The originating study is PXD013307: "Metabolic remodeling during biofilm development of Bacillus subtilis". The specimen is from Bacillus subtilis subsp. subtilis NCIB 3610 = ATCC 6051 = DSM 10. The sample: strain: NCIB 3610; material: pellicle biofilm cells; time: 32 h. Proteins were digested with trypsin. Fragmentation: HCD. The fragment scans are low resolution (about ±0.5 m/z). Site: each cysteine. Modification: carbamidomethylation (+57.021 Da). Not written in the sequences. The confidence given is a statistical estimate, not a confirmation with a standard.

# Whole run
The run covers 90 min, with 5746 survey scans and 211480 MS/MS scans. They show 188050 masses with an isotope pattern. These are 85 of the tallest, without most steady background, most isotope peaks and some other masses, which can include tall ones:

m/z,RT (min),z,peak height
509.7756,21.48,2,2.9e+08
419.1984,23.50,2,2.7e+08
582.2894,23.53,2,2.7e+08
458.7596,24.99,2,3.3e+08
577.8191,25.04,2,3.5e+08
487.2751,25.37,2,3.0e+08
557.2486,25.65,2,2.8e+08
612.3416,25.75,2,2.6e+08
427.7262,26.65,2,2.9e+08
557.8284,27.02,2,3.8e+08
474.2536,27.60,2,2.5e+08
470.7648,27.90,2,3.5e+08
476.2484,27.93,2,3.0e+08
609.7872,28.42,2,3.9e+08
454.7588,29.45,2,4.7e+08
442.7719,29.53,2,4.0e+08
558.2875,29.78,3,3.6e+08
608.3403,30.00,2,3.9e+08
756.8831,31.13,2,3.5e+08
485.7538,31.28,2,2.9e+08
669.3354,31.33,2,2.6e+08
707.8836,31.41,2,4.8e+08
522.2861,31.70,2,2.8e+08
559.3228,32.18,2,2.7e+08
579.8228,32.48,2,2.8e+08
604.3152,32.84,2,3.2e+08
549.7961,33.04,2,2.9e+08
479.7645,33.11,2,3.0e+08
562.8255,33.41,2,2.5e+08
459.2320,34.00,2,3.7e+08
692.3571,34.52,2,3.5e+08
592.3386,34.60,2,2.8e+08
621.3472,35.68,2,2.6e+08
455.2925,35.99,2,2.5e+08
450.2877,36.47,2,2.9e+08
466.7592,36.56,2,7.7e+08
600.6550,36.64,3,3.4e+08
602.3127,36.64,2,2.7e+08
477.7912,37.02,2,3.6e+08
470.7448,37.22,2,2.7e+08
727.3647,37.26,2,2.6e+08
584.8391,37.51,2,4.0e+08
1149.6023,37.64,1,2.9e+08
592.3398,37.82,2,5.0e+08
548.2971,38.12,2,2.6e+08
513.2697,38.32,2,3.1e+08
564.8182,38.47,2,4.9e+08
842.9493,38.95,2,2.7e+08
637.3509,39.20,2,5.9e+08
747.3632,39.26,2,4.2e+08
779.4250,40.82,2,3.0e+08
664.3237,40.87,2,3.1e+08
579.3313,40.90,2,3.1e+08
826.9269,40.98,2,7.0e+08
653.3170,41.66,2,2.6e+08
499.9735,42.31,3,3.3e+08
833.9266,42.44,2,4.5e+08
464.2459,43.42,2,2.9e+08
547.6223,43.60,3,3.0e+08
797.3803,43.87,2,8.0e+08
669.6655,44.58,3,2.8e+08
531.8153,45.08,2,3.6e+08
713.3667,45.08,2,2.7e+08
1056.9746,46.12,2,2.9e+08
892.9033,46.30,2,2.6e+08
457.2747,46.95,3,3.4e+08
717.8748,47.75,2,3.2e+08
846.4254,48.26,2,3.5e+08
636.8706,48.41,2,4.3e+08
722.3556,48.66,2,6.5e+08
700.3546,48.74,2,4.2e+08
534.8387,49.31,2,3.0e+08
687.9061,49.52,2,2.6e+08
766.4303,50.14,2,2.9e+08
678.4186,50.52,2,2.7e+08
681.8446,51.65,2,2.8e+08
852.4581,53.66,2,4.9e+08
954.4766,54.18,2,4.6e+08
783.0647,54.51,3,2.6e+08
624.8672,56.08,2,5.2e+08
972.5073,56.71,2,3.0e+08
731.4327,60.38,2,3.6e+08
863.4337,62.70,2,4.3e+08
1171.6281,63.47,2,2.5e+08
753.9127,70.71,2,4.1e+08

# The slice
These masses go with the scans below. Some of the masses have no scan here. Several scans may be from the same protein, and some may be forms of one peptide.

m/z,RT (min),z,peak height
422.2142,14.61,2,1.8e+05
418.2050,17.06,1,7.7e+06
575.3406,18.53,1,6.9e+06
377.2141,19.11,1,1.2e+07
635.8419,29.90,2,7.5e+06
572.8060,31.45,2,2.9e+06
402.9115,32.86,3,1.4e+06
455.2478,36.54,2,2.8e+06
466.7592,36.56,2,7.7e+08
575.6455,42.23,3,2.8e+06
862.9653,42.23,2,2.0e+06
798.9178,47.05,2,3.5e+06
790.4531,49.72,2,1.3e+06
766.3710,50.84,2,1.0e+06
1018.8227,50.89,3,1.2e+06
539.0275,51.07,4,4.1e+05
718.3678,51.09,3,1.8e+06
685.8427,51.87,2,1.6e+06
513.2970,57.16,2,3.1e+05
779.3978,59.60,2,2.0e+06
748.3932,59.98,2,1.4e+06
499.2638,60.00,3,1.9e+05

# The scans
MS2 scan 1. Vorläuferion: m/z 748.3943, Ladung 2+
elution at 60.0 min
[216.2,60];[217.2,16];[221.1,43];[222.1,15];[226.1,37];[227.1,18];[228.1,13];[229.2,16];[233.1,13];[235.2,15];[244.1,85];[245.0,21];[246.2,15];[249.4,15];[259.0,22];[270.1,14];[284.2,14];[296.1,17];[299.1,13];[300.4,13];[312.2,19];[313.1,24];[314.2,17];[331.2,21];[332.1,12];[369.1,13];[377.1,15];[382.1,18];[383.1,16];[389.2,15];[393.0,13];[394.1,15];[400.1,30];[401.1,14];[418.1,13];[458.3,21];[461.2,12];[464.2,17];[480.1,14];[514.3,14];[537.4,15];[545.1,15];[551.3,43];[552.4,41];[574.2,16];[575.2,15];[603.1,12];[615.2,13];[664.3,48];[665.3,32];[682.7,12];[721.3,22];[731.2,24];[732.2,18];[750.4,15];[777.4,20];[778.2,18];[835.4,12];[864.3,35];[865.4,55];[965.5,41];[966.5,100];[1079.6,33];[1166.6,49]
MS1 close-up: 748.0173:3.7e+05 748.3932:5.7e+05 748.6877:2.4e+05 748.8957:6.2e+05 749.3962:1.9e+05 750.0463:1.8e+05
Labelled peaks:
246.2  y2 +AR
464.2  y4 +AF
551.3  y5 +S
664.3  y6 +I
777.4  y7 +L
389.2  y7^2+
864.3  y8 +S
965.5  y9 +T
244.1  b2 +NE
331.2  b3 +S
418.1  b4 +S
226.1  b2-H2O
313.1  b3-H2O
400.1  b4-H2O
514.3  b5-NH3
615.2  b6-NH3
216.2  a2
Interpretation: NESSLTSLISAFAR [0.99]

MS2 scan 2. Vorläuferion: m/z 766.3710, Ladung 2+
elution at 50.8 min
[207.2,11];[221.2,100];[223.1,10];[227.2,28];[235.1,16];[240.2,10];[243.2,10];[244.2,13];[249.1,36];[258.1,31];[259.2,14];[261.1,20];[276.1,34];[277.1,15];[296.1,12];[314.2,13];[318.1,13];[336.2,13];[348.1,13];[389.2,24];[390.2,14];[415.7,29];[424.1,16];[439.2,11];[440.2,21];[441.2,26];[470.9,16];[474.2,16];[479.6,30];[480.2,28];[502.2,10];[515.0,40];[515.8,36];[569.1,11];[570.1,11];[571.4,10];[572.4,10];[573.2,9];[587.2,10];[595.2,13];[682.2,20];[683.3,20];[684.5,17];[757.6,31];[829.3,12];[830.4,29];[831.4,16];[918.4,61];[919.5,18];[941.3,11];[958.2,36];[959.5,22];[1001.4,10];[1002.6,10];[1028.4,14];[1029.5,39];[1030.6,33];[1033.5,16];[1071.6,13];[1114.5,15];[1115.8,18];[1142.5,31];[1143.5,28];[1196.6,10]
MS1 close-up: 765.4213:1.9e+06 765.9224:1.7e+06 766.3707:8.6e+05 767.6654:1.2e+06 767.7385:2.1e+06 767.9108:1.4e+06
Labelled peaks:
480.2  y4
595.2  y5 +D
918.4  y8 +PLL
1033.5  y9 +D
1196.6  y10 +Y
249.1  b2 +TF
336.2  b3 +S
276.1  y2-H2O
318.1  b3-H2O
221.2  a2
757.6  prec-H2O^2+
Interpretation: TFSYDPLLDEGFK [0.99]

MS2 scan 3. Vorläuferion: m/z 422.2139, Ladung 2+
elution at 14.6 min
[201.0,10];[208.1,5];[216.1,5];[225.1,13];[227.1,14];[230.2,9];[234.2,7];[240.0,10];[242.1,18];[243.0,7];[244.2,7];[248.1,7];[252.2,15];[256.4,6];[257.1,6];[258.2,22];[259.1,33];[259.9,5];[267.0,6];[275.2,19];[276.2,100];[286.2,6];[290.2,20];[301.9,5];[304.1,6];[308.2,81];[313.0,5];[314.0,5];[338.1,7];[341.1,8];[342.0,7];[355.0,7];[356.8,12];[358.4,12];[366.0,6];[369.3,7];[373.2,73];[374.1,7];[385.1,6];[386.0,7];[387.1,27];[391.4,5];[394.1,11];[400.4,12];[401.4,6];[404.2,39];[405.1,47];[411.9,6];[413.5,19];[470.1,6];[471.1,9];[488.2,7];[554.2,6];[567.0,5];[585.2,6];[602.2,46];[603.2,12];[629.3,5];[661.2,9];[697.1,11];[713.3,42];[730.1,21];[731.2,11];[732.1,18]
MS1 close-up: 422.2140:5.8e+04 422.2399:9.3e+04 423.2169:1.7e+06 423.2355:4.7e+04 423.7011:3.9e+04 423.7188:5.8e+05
Labelled peaks:
276.2  y2 +EK
373.2  y3 +P
488.2  y4 +D
602.2  y5 +N
730.1  y6 +Q
242.1  b2 +LQ
471.1  b4 +ND
697.1  b6 +PE
258.2  y2-H2O
470.1  y4-H2O
585.2  y5-NH3
225.1  b2-NH3
338.1  b3-H2O
374.1  y3 13C
603.2  y5 13C
731.2  y6 13C
Interpretation: LQNDPEK [0.99]

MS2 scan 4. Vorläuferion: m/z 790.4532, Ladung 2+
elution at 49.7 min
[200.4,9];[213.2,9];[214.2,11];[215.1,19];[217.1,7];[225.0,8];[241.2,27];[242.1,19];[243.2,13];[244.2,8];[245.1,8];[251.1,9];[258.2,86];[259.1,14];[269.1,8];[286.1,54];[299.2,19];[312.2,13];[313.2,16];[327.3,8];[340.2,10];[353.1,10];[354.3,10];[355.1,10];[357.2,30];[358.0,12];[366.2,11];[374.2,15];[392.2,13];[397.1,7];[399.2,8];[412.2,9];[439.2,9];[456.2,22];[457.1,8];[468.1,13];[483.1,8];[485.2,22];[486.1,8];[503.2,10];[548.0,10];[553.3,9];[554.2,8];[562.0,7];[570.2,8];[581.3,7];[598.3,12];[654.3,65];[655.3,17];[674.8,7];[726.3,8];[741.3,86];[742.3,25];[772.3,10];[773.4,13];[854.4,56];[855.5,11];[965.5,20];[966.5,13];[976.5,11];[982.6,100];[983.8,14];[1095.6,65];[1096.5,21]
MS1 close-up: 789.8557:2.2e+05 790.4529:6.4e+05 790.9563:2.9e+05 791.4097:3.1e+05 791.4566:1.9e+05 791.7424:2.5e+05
Labelled peaks:
456.2  y4
654.3  y6 +PT
741.3  y7 +S
854.4  y8 +L
982.6  y9 +Q
1095.6  y10 +I
286.1  b2 +WV
357.2  b3 +A
485.2  b4 +Q
598.3  b5 +I
726.3  b6 +Q
439.2  y4-NH3
965.5  y9-NH3
269.1  b2-NH3
468.1  b4-NH3
581.3  b5-NH3
258.2  a2
486.1  b4 13C
655.3  y6 13C
742.3  y7 13C
855.5  y8 13C
966.5  y9-NH3 13C
983.8  y9 13C
1096.5  y10 13C
Interpretation: WVAQIQLSPTPLAR [0.99]

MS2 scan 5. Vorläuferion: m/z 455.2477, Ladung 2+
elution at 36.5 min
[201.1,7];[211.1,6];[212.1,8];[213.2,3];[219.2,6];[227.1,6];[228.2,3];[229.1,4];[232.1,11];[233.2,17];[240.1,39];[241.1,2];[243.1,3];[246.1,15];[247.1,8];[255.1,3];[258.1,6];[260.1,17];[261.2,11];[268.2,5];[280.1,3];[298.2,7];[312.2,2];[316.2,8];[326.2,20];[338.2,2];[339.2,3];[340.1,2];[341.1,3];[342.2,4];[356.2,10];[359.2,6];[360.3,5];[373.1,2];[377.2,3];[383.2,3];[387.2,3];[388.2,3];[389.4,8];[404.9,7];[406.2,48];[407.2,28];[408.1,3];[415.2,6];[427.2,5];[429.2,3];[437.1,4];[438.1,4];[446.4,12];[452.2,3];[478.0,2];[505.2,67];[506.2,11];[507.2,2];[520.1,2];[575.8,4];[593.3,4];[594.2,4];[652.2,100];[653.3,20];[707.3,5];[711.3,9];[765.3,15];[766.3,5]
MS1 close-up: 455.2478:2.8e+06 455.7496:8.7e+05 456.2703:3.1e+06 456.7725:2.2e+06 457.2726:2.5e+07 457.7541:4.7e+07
Labelled peaks:
246.1  y2 +VK
406.2  y3 +C
505.2  y4 +V
652.2  y5 +F
765.3  y6 +L
258.1  b3 +GSL
229.1  y2-NH3
240.1  b3-H2O
387.2  b4-H2O
446.4  prec-H2O^2+
506.2  y4 13C
653.3  y5 13C
766.3  y6 13C
Interpretation: GSLFVCVK [0.99]

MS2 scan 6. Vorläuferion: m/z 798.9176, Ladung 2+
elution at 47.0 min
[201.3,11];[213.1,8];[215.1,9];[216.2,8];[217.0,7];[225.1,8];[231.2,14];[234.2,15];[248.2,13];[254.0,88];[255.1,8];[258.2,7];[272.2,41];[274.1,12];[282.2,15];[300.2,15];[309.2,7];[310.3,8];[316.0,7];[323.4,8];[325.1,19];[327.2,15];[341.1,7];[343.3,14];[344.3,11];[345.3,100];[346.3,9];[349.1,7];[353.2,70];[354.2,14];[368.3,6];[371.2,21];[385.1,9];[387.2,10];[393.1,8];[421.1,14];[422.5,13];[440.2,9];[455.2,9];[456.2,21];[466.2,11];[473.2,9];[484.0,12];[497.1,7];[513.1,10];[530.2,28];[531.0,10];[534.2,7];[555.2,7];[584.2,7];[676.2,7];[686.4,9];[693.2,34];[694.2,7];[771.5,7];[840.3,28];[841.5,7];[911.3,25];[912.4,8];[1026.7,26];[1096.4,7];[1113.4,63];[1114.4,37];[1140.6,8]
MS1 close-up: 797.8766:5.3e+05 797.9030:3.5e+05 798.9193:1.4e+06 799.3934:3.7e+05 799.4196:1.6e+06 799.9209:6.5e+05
Labelled peaks:
248.2  y2 +TK
345.3  y3 +P
473.2  y4 +Q
530.2  y5 +G
693.2  y6 +Y
840.3  y7 +F
911.3  y8 +A
1026.7  y9 +D
1113.4  y10 +S
272.2  b3 +ALS
371.2  b4 +V
484.0  b5 +L
686.4  b7 +SD
231.2  y2-NH3
327.2  y3-H2O
455.2  y4-H2O
513.1  y5-NH3
676.2  y6-NH3
254.0  b3-H2O
353.2  b4-H2O
466.2  b5-H2O
343.3  a4
354.2  b4-H2O 13C
531.0  y5 13C
694.2  y6 13C
841.5  y7 13C
912.4  y8 13C
1114.4  y10 13C
Interpretation: ALSVLSDAFYGQPTK [0.99]

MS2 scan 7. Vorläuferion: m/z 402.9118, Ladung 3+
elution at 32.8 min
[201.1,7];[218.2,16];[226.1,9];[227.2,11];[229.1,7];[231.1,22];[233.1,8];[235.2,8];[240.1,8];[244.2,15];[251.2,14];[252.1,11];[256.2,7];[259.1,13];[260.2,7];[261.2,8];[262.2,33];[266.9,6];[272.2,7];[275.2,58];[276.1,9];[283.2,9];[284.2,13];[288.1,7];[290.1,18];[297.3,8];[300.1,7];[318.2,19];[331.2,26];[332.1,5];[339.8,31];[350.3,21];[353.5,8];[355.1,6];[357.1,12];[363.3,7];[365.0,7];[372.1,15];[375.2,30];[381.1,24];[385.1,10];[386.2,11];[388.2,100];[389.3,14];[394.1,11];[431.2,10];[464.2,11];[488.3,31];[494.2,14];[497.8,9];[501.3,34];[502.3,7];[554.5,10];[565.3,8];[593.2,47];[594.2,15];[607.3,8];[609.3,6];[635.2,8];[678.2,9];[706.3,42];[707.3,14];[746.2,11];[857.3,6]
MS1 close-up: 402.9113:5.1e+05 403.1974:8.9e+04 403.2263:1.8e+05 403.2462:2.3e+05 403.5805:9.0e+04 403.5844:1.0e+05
Labelled peaks:
218.2  y2 +AK
275.2  y3 +G
388.2  y4 +L
501.3  y5 +I
251.2  y5^2+
372.1  y7^2+ +EL
857.3  y8 +N
497.8  y9^2+ +H
554.5  y10^2+ +L
350.3  b3 +VLH
464.2  b4 +N
593.2  b5 +E
297.3  b5^2+
706.3  b6 +L
201.1  y2-NH3
363.3  y7-H2O^2+
288.1  b5-H2O^2+
389.3  y4 13C
502.3  y5 13C
594.2  b5 13C
707.3  b6 13C
Interpretation: VLHNELILGAK [0.99]

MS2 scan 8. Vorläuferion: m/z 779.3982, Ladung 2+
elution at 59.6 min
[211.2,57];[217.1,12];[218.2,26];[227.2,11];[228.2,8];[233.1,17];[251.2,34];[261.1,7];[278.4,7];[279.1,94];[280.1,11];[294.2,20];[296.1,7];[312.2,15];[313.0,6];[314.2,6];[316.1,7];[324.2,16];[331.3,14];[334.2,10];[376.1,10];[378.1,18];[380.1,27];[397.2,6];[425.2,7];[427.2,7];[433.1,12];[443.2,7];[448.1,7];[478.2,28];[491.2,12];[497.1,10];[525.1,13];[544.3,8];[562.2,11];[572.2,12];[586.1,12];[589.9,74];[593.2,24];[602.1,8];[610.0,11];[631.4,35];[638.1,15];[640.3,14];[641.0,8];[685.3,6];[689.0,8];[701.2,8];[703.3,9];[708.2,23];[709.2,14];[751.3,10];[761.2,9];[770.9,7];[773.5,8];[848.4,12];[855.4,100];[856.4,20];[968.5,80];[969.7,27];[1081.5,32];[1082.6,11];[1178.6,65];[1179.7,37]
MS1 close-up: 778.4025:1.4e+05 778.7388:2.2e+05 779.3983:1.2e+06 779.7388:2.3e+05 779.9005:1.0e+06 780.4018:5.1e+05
Labelled peaks:
218.2  y2 +AK
331.3  y3 +I
478.2  y4 +F
593.2  y5 +D
708.2  y6 +D
855.4  y7 +F
968.5  y8 +I
1081.5  y9 +L
1178.6  y10 +P
589.9  y10^2+
640.3  y11^2+ +T
279.1  b2 +YD
380.1  b3 +T
703.3  b6 +PLI
631.4  y11-H2O^2+
689.0  y12-H2O^2+
261.1  b2-H2O
572.2  b5-H2O
685.3  b6-H2O
251.2  a2
562.2  a5
856.4  y7 13C
969.7  y8 13C
1082.6  y9 13C
1179.7  y10 13C
Interpretation: YDTPLIFDDFIAK [0.99]

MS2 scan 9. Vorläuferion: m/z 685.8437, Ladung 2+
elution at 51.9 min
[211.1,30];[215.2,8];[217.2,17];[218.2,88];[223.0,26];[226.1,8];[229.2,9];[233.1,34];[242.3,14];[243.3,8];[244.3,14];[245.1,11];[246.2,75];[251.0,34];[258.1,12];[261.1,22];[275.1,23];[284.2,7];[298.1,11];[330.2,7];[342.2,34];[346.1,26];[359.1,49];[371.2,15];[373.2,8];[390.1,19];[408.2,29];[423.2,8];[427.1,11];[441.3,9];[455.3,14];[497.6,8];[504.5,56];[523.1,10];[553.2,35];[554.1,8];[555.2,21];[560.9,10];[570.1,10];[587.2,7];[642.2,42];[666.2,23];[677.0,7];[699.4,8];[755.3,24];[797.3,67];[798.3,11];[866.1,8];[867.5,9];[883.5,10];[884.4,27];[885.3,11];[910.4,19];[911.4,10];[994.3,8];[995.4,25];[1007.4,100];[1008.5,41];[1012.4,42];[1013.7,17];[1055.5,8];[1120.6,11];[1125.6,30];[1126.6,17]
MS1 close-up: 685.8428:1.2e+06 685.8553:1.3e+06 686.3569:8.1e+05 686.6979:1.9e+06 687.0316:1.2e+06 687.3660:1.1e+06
Labelled peaks:
261.1  y2 +NK
408.2  y3 +F
555.2  y4 +F
642.2  y5 +S
755.3  y6 +I
884.4  y7 +E
1012.4  y8 +Q
1125.6  y9 +I
246.2  b2 +NM
359.1  b3 +I
390.1  y3-H2O
994.3  y8-H2O
995.4  y8-NH3
497.6  y8-H2O^2+
342.2  b3-NH3
677.0  prec-H2O^2+
885.3  y7 13C
1126.6  y9 13C
Interpretation: NMIQEISFFNK [0.99]

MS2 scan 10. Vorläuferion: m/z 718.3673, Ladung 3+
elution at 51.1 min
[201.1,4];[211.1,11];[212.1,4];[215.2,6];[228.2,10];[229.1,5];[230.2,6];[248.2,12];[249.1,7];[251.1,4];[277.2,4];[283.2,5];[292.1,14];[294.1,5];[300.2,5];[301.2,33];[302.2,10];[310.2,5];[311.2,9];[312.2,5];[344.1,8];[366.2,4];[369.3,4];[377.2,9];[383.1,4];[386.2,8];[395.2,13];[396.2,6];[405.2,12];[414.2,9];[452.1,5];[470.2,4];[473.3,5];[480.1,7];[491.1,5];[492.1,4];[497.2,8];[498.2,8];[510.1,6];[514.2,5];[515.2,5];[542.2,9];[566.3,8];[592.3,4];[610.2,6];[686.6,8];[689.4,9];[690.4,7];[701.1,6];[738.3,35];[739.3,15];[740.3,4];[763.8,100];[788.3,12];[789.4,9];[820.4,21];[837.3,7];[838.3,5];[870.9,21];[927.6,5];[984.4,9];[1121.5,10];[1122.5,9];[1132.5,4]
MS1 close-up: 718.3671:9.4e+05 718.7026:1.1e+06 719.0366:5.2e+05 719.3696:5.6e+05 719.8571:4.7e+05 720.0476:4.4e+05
Labelled peaks:
248.2  y2 +TK
395.2  y3 +F
510.1  y4 +D
738.3  y6 +PM
837.3  y7 +V
984.4  y8 +F
1121.5  y9 +H
686.6  y11^2+ +HL
763.8  y13^2+ +PG
301.2  b3 +DAN
414.2  b4 +L
230.2  y2-H2O
377.2  y3-H2O
283.2  b3-H2O
497.2  b5-H2O
820.4  y7-NH3 or y14^2+
870.9  y15^2+ or b16-H2O^2+
739.3  y6 13C
838.3  y7 13C
1122.5  y9 13C
Interpretation: DANLTIPGHLHFVPMDFTK [0.99]

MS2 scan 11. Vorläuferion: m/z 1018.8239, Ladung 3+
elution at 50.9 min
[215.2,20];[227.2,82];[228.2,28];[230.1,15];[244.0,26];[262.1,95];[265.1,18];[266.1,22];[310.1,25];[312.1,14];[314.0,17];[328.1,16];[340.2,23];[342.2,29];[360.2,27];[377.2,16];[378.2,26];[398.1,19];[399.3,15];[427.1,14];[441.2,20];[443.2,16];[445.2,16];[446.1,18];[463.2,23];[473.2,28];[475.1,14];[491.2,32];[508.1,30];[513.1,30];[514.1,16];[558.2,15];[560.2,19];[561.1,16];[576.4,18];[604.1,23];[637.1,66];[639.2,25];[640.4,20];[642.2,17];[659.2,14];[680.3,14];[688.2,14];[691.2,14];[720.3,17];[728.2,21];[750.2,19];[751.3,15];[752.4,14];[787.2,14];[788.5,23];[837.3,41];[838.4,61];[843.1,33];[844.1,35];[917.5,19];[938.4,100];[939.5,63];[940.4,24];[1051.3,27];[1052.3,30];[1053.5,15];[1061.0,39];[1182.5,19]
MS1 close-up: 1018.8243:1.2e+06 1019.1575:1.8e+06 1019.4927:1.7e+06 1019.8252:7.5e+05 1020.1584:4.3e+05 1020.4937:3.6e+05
Labelled peaks:
262.1  y2 +SR
377.2  y3 +D
508.1  y4 +M
637.1  y5 +E
750.2  y6 +I
837.3  y7 +S
938.4  y8 +T
1051.3  y9 +I
227.2  b2 +LL
328.1  b3 +T
491.2  b4 +Y
244.0  y2-H2O
310.1  b3-H2O
473.2  b4-H2O
917.5  b8-H2O
463.2  a4
939.5  y8 13C
Interpretation: LLTYLTTEPSVNDSQDPEITSIEMDSR [0.99]

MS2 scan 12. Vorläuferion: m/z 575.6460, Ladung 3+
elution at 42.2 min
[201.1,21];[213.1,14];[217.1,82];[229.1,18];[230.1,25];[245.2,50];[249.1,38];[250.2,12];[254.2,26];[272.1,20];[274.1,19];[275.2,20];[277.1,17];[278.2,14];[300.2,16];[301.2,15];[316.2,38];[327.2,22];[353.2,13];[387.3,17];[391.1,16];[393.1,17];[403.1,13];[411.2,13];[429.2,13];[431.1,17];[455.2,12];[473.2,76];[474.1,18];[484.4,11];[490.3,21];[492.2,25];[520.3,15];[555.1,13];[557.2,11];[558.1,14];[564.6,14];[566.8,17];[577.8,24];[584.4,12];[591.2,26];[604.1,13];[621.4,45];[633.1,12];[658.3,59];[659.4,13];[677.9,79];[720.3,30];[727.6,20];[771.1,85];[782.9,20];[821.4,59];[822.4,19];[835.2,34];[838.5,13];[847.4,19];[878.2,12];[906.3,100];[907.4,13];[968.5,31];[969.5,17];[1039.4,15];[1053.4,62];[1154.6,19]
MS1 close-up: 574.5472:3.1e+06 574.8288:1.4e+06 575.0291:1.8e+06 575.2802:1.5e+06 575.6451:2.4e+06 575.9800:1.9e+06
Against scan 6, this peptide measures about 128.10 Da heavier. Shared peaks include scan 6's b3. Moved by the same mass: that scan's y3 to 473.2 (y4 here), y5 to 658.3 (y6 here), y6 to 821.4 (y7 here), y7 to 968.5 (y8 here), y8 to 1039.4 (y9 here).
Labelled peaks:
275.2  y2 +KK
473.2  y4 +PT
658.3  y6 +GQ
821.4  y7 +Y
411.2  y7^2+
968.5  y8 +F
1039.4  y9 +A
520.3  y9^2+
1154.6  y10 +D
577.8  y10^2+
621.4  y11^2+ +S
677.9  y12^2+ +L
727.6  y13^2+ +V
771.1  y14^2+ +S
272.1  b3 +ALS
455.2  y4-H2O
254.2  b3-H2O
353.2  b4-H2O
474.1  y4 13C
659.4  y6 13C
822.4  y7 13C
969.5  y8 13C
Interpretation: ALSVLSDAFYGQPTKK [0.99]

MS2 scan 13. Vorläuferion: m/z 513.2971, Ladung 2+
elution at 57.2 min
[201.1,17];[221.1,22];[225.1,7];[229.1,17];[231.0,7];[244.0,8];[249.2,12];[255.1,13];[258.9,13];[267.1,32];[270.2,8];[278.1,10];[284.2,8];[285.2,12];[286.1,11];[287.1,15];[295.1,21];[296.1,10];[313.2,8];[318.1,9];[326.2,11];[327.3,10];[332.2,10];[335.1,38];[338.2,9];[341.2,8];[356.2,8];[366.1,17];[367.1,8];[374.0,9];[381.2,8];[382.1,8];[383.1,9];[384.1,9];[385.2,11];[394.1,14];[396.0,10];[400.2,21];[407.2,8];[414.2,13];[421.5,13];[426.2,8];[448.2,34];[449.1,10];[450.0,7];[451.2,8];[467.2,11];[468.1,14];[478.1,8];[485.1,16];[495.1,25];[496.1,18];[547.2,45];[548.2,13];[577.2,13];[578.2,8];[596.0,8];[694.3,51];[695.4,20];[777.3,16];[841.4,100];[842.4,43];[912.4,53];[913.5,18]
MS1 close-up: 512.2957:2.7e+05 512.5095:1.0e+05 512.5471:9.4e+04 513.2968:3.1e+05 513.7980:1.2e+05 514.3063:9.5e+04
Labelled peaks:
278.1  y2 +MK
335.1  y3 +G
448.2  y4 +L
225.1  y4^2+
547.2  y5 +V
694.3  y6 +F
841.4  y7 +F
912.4  y8 +A
332.2  b3 +LAF
318.1  y3-NH3
449.1  y4 13C
548.2  y5 13C
695.4  y6 13C
842.4  y7 13C
913.5  y8 13C
Interpretation: LAFFVLGMK [0.99]

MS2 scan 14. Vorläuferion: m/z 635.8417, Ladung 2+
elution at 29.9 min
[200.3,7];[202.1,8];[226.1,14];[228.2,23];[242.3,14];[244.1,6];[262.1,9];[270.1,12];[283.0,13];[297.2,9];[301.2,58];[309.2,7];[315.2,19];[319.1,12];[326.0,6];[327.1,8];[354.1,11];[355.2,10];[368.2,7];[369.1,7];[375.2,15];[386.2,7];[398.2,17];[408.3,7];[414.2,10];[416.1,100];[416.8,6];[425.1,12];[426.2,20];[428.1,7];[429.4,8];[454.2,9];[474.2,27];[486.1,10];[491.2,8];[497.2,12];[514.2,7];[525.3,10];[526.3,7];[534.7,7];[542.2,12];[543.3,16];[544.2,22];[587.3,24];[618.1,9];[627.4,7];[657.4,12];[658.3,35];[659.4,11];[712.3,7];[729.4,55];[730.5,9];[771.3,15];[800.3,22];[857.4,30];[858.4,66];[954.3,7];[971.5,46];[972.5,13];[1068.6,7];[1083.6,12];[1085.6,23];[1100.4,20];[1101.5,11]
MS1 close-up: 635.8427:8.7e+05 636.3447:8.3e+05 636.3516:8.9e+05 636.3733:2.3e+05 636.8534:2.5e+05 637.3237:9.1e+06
Labelled peaks:
375.2  y3 +AER
474.2  y4 +V
587.3  y5 +I
658.3  y6 +A
729.4  y7 +A
800.3  y8 +A
857.4  y9 +G
429.4  y9^2+
971.5  y10 +N
486.1  y10^2+
1100.4  y11 +E
414.2  b4
542.2  b6 +GA
712.3  y7-NH3
954.3  y10-NH3
454.2  b5-NH3
386.2  a4
514.2  a6
1068.6  a12
659.4  y6 13C
730.5  y7 13C
972.5  y10 13C
1101.5  y11 13C
Interpretation: AVENGAAAIVAER [0.99]

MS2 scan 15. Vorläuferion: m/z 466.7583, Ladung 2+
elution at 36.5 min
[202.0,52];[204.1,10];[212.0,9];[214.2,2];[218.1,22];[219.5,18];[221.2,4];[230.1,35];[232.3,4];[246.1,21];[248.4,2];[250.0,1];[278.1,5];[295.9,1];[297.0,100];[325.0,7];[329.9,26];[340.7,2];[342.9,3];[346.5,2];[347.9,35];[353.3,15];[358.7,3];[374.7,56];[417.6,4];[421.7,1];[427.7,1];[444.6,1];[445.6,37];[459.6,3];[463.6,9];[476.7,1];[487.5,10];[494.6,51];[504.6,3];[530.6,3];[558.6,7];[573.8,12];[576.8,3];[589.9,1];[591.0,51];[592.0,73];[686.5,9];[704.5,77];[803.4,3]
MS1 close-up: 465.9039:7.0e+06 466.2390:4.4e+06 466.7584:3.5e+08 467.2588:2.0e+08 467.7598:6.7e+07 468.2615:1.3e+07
Labelled peaks: no ion series assigned
Interpretation: not identified

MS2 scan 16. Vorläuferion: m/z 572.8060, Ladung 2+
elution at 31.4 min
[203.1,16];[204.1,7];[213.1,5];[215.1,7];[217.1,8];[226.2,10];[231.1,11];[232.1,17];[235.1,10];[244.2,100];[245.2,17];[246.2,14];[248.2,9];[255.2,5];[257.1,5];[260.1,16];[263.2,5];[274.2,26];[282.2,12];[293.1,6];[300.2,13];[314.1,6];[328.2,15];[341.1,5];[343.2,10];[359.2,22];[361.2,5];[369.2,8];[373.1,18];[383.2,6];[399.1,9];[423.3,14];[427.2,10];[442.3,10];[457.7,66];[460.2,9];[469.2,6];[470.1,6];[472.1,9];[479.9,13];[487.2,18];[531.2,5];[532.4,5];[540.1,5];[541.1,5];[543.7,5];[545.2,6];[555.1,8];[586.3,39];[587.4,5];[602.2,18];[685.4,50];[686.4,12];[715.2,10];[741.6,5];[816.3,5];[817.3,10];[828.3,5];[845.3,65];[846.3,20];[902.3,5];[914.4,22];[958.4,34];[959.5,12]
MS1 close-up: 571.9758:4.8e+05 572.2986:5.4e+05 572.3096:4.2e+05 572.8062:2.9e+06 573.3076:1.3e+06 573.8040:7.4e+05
Labelled peaks:
244.2  y2 +PK
359.2  y3 +D
487.2  y4 +Q
586.3  y5 +V
685.4  y6 +V
343.2  y6^2+
845.3  y7 +C
423.3  y7^2+
958.4  y8 +I
479.9  y8^2+
300.2  b3 +SVI
460.2  b4 +C
226.2  y2-H2O
341.1  y3-H2O
469.2  y4-H2O
470.1  y4-NH3
828.3  y7-NH3
282.2  b3-H2O
442.3  b4-H2O
587.4  y5 13C
686.4  y6 13C
846.3  y7 13C
959.5  y8 13C
Interpretation: SVICVVQDPK [0.99]

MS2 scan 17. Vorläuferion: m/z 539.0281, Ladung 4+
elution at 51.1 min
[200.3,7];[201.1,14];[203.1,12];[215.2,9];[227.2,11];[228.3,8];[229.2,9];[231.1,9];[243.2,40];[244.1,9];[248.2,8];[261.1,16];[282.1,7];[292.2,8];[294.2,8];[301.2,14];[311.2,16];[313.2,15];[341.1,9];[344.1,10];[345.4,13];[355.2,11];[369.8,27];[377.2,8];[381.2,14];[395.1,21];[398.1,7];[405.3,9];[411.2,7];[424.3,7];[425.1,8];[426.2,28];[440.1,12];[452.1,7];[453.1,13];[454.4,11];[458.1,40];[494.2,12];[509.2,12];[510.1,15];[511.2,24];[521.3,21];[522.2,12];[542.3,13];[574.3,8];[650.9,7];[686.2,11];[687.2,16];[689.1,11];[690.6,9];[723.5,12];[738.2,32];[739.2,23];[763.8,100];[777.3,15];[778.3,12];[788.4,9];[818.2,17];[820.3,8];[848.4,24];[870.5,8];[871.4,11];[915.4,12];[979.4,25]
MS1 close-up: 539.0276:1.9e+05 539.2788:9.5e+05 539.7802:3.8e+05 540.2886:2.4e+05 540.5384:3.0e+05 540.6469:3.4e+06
Same neutral mass as scan 10, at another charge and at about the same time. Recurring here: scan 10's b3, y2, y3, y4, y6, y11^2+ and y13^2+.
Labelled peaks:
248.2  y2 +TK
395.1  y3 +F
510.1  y4 +D
738.2  y6 +PM
369.8  y6^2+
686.2  y11^2+
458.1  y11^3+
763.8  y13^2+ +PG
870.5  y15^2+ +TI
301.2  b3 +DAN
377.2  y3-H2O
Interpretation: DANLTIPGHLHFVPMDFTK [0.99]

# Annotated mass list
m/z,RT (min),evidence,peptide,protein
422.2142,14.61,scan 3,LQNDPEK,yktD
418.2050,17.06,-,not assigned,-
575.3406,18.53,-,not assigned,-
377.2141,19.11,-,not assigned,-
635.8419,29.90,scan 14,AVENGAAAIVAER,murE
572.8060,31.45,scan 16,SVICVVQDPK,recR
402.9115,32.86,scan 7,VLHNELILGAK,yktD
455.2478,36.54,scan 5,GSLFVCVK,murE
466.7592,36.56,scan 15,not assigned,-
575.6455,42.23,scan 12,ALSVLSDAFYGQPTKK,murE
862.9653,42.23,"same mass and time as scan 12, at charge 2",ALSVLSDAFYGQPTKK,murE
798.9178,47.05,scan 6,ALSVLSDAFYGQPTK,murE
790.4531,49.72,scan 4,WVAQIQLSPTPLAR,yktD
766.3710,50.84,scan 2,TFSYDPLLDEGFK,yktD
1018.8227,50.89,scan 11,LLTYLTTEPSVNDSQDPEITSIEMDSR,murE
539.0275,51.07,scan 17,DANLTIPGHLHFVPMDFTK,yktD
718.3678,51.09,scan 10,DANLTIPGHLHFVPMDFTK,yktD
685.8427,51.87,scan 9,NMIQEISFFNK,yktD
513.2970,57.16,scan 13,LAFFVLGMK,recR
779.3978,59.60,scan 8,YDTPLIFDDFIAK,yktD
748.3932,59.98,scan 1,NESSLTSLISAFAR,yktD
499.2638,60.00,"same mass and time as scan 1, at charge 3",NESSLTSLISAFAR,yktD

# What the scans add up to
- Scans 1, 2, 3, 4, 7, 8, 9, 10 and 17: 8 peptides of Putative S-adenosyl-L-methionine-dependent methyltransferase YktD (yktD, Q45500). These scans cover residues 4-17, 23-35, 49-59, 65-71, 75-88, 95-105 and 148-179 of its 304 residues.
- Scans 5, 6, 11, 12 and 14: 5 peptides of UDP-N-acetylmuramoyl-L-alanyl-D-glutamate--2,6-diaminopimelate ligase (murE, Q03523). These scans cover residues 6-32, 37-44, 57-69 and 86-101 of its 494 residues.
- Scans 13 and 16: 2 peptides of Recombination protein RecR (recR, P24277). These scans cover residues 28-36 and 80-89 of its 198 residues.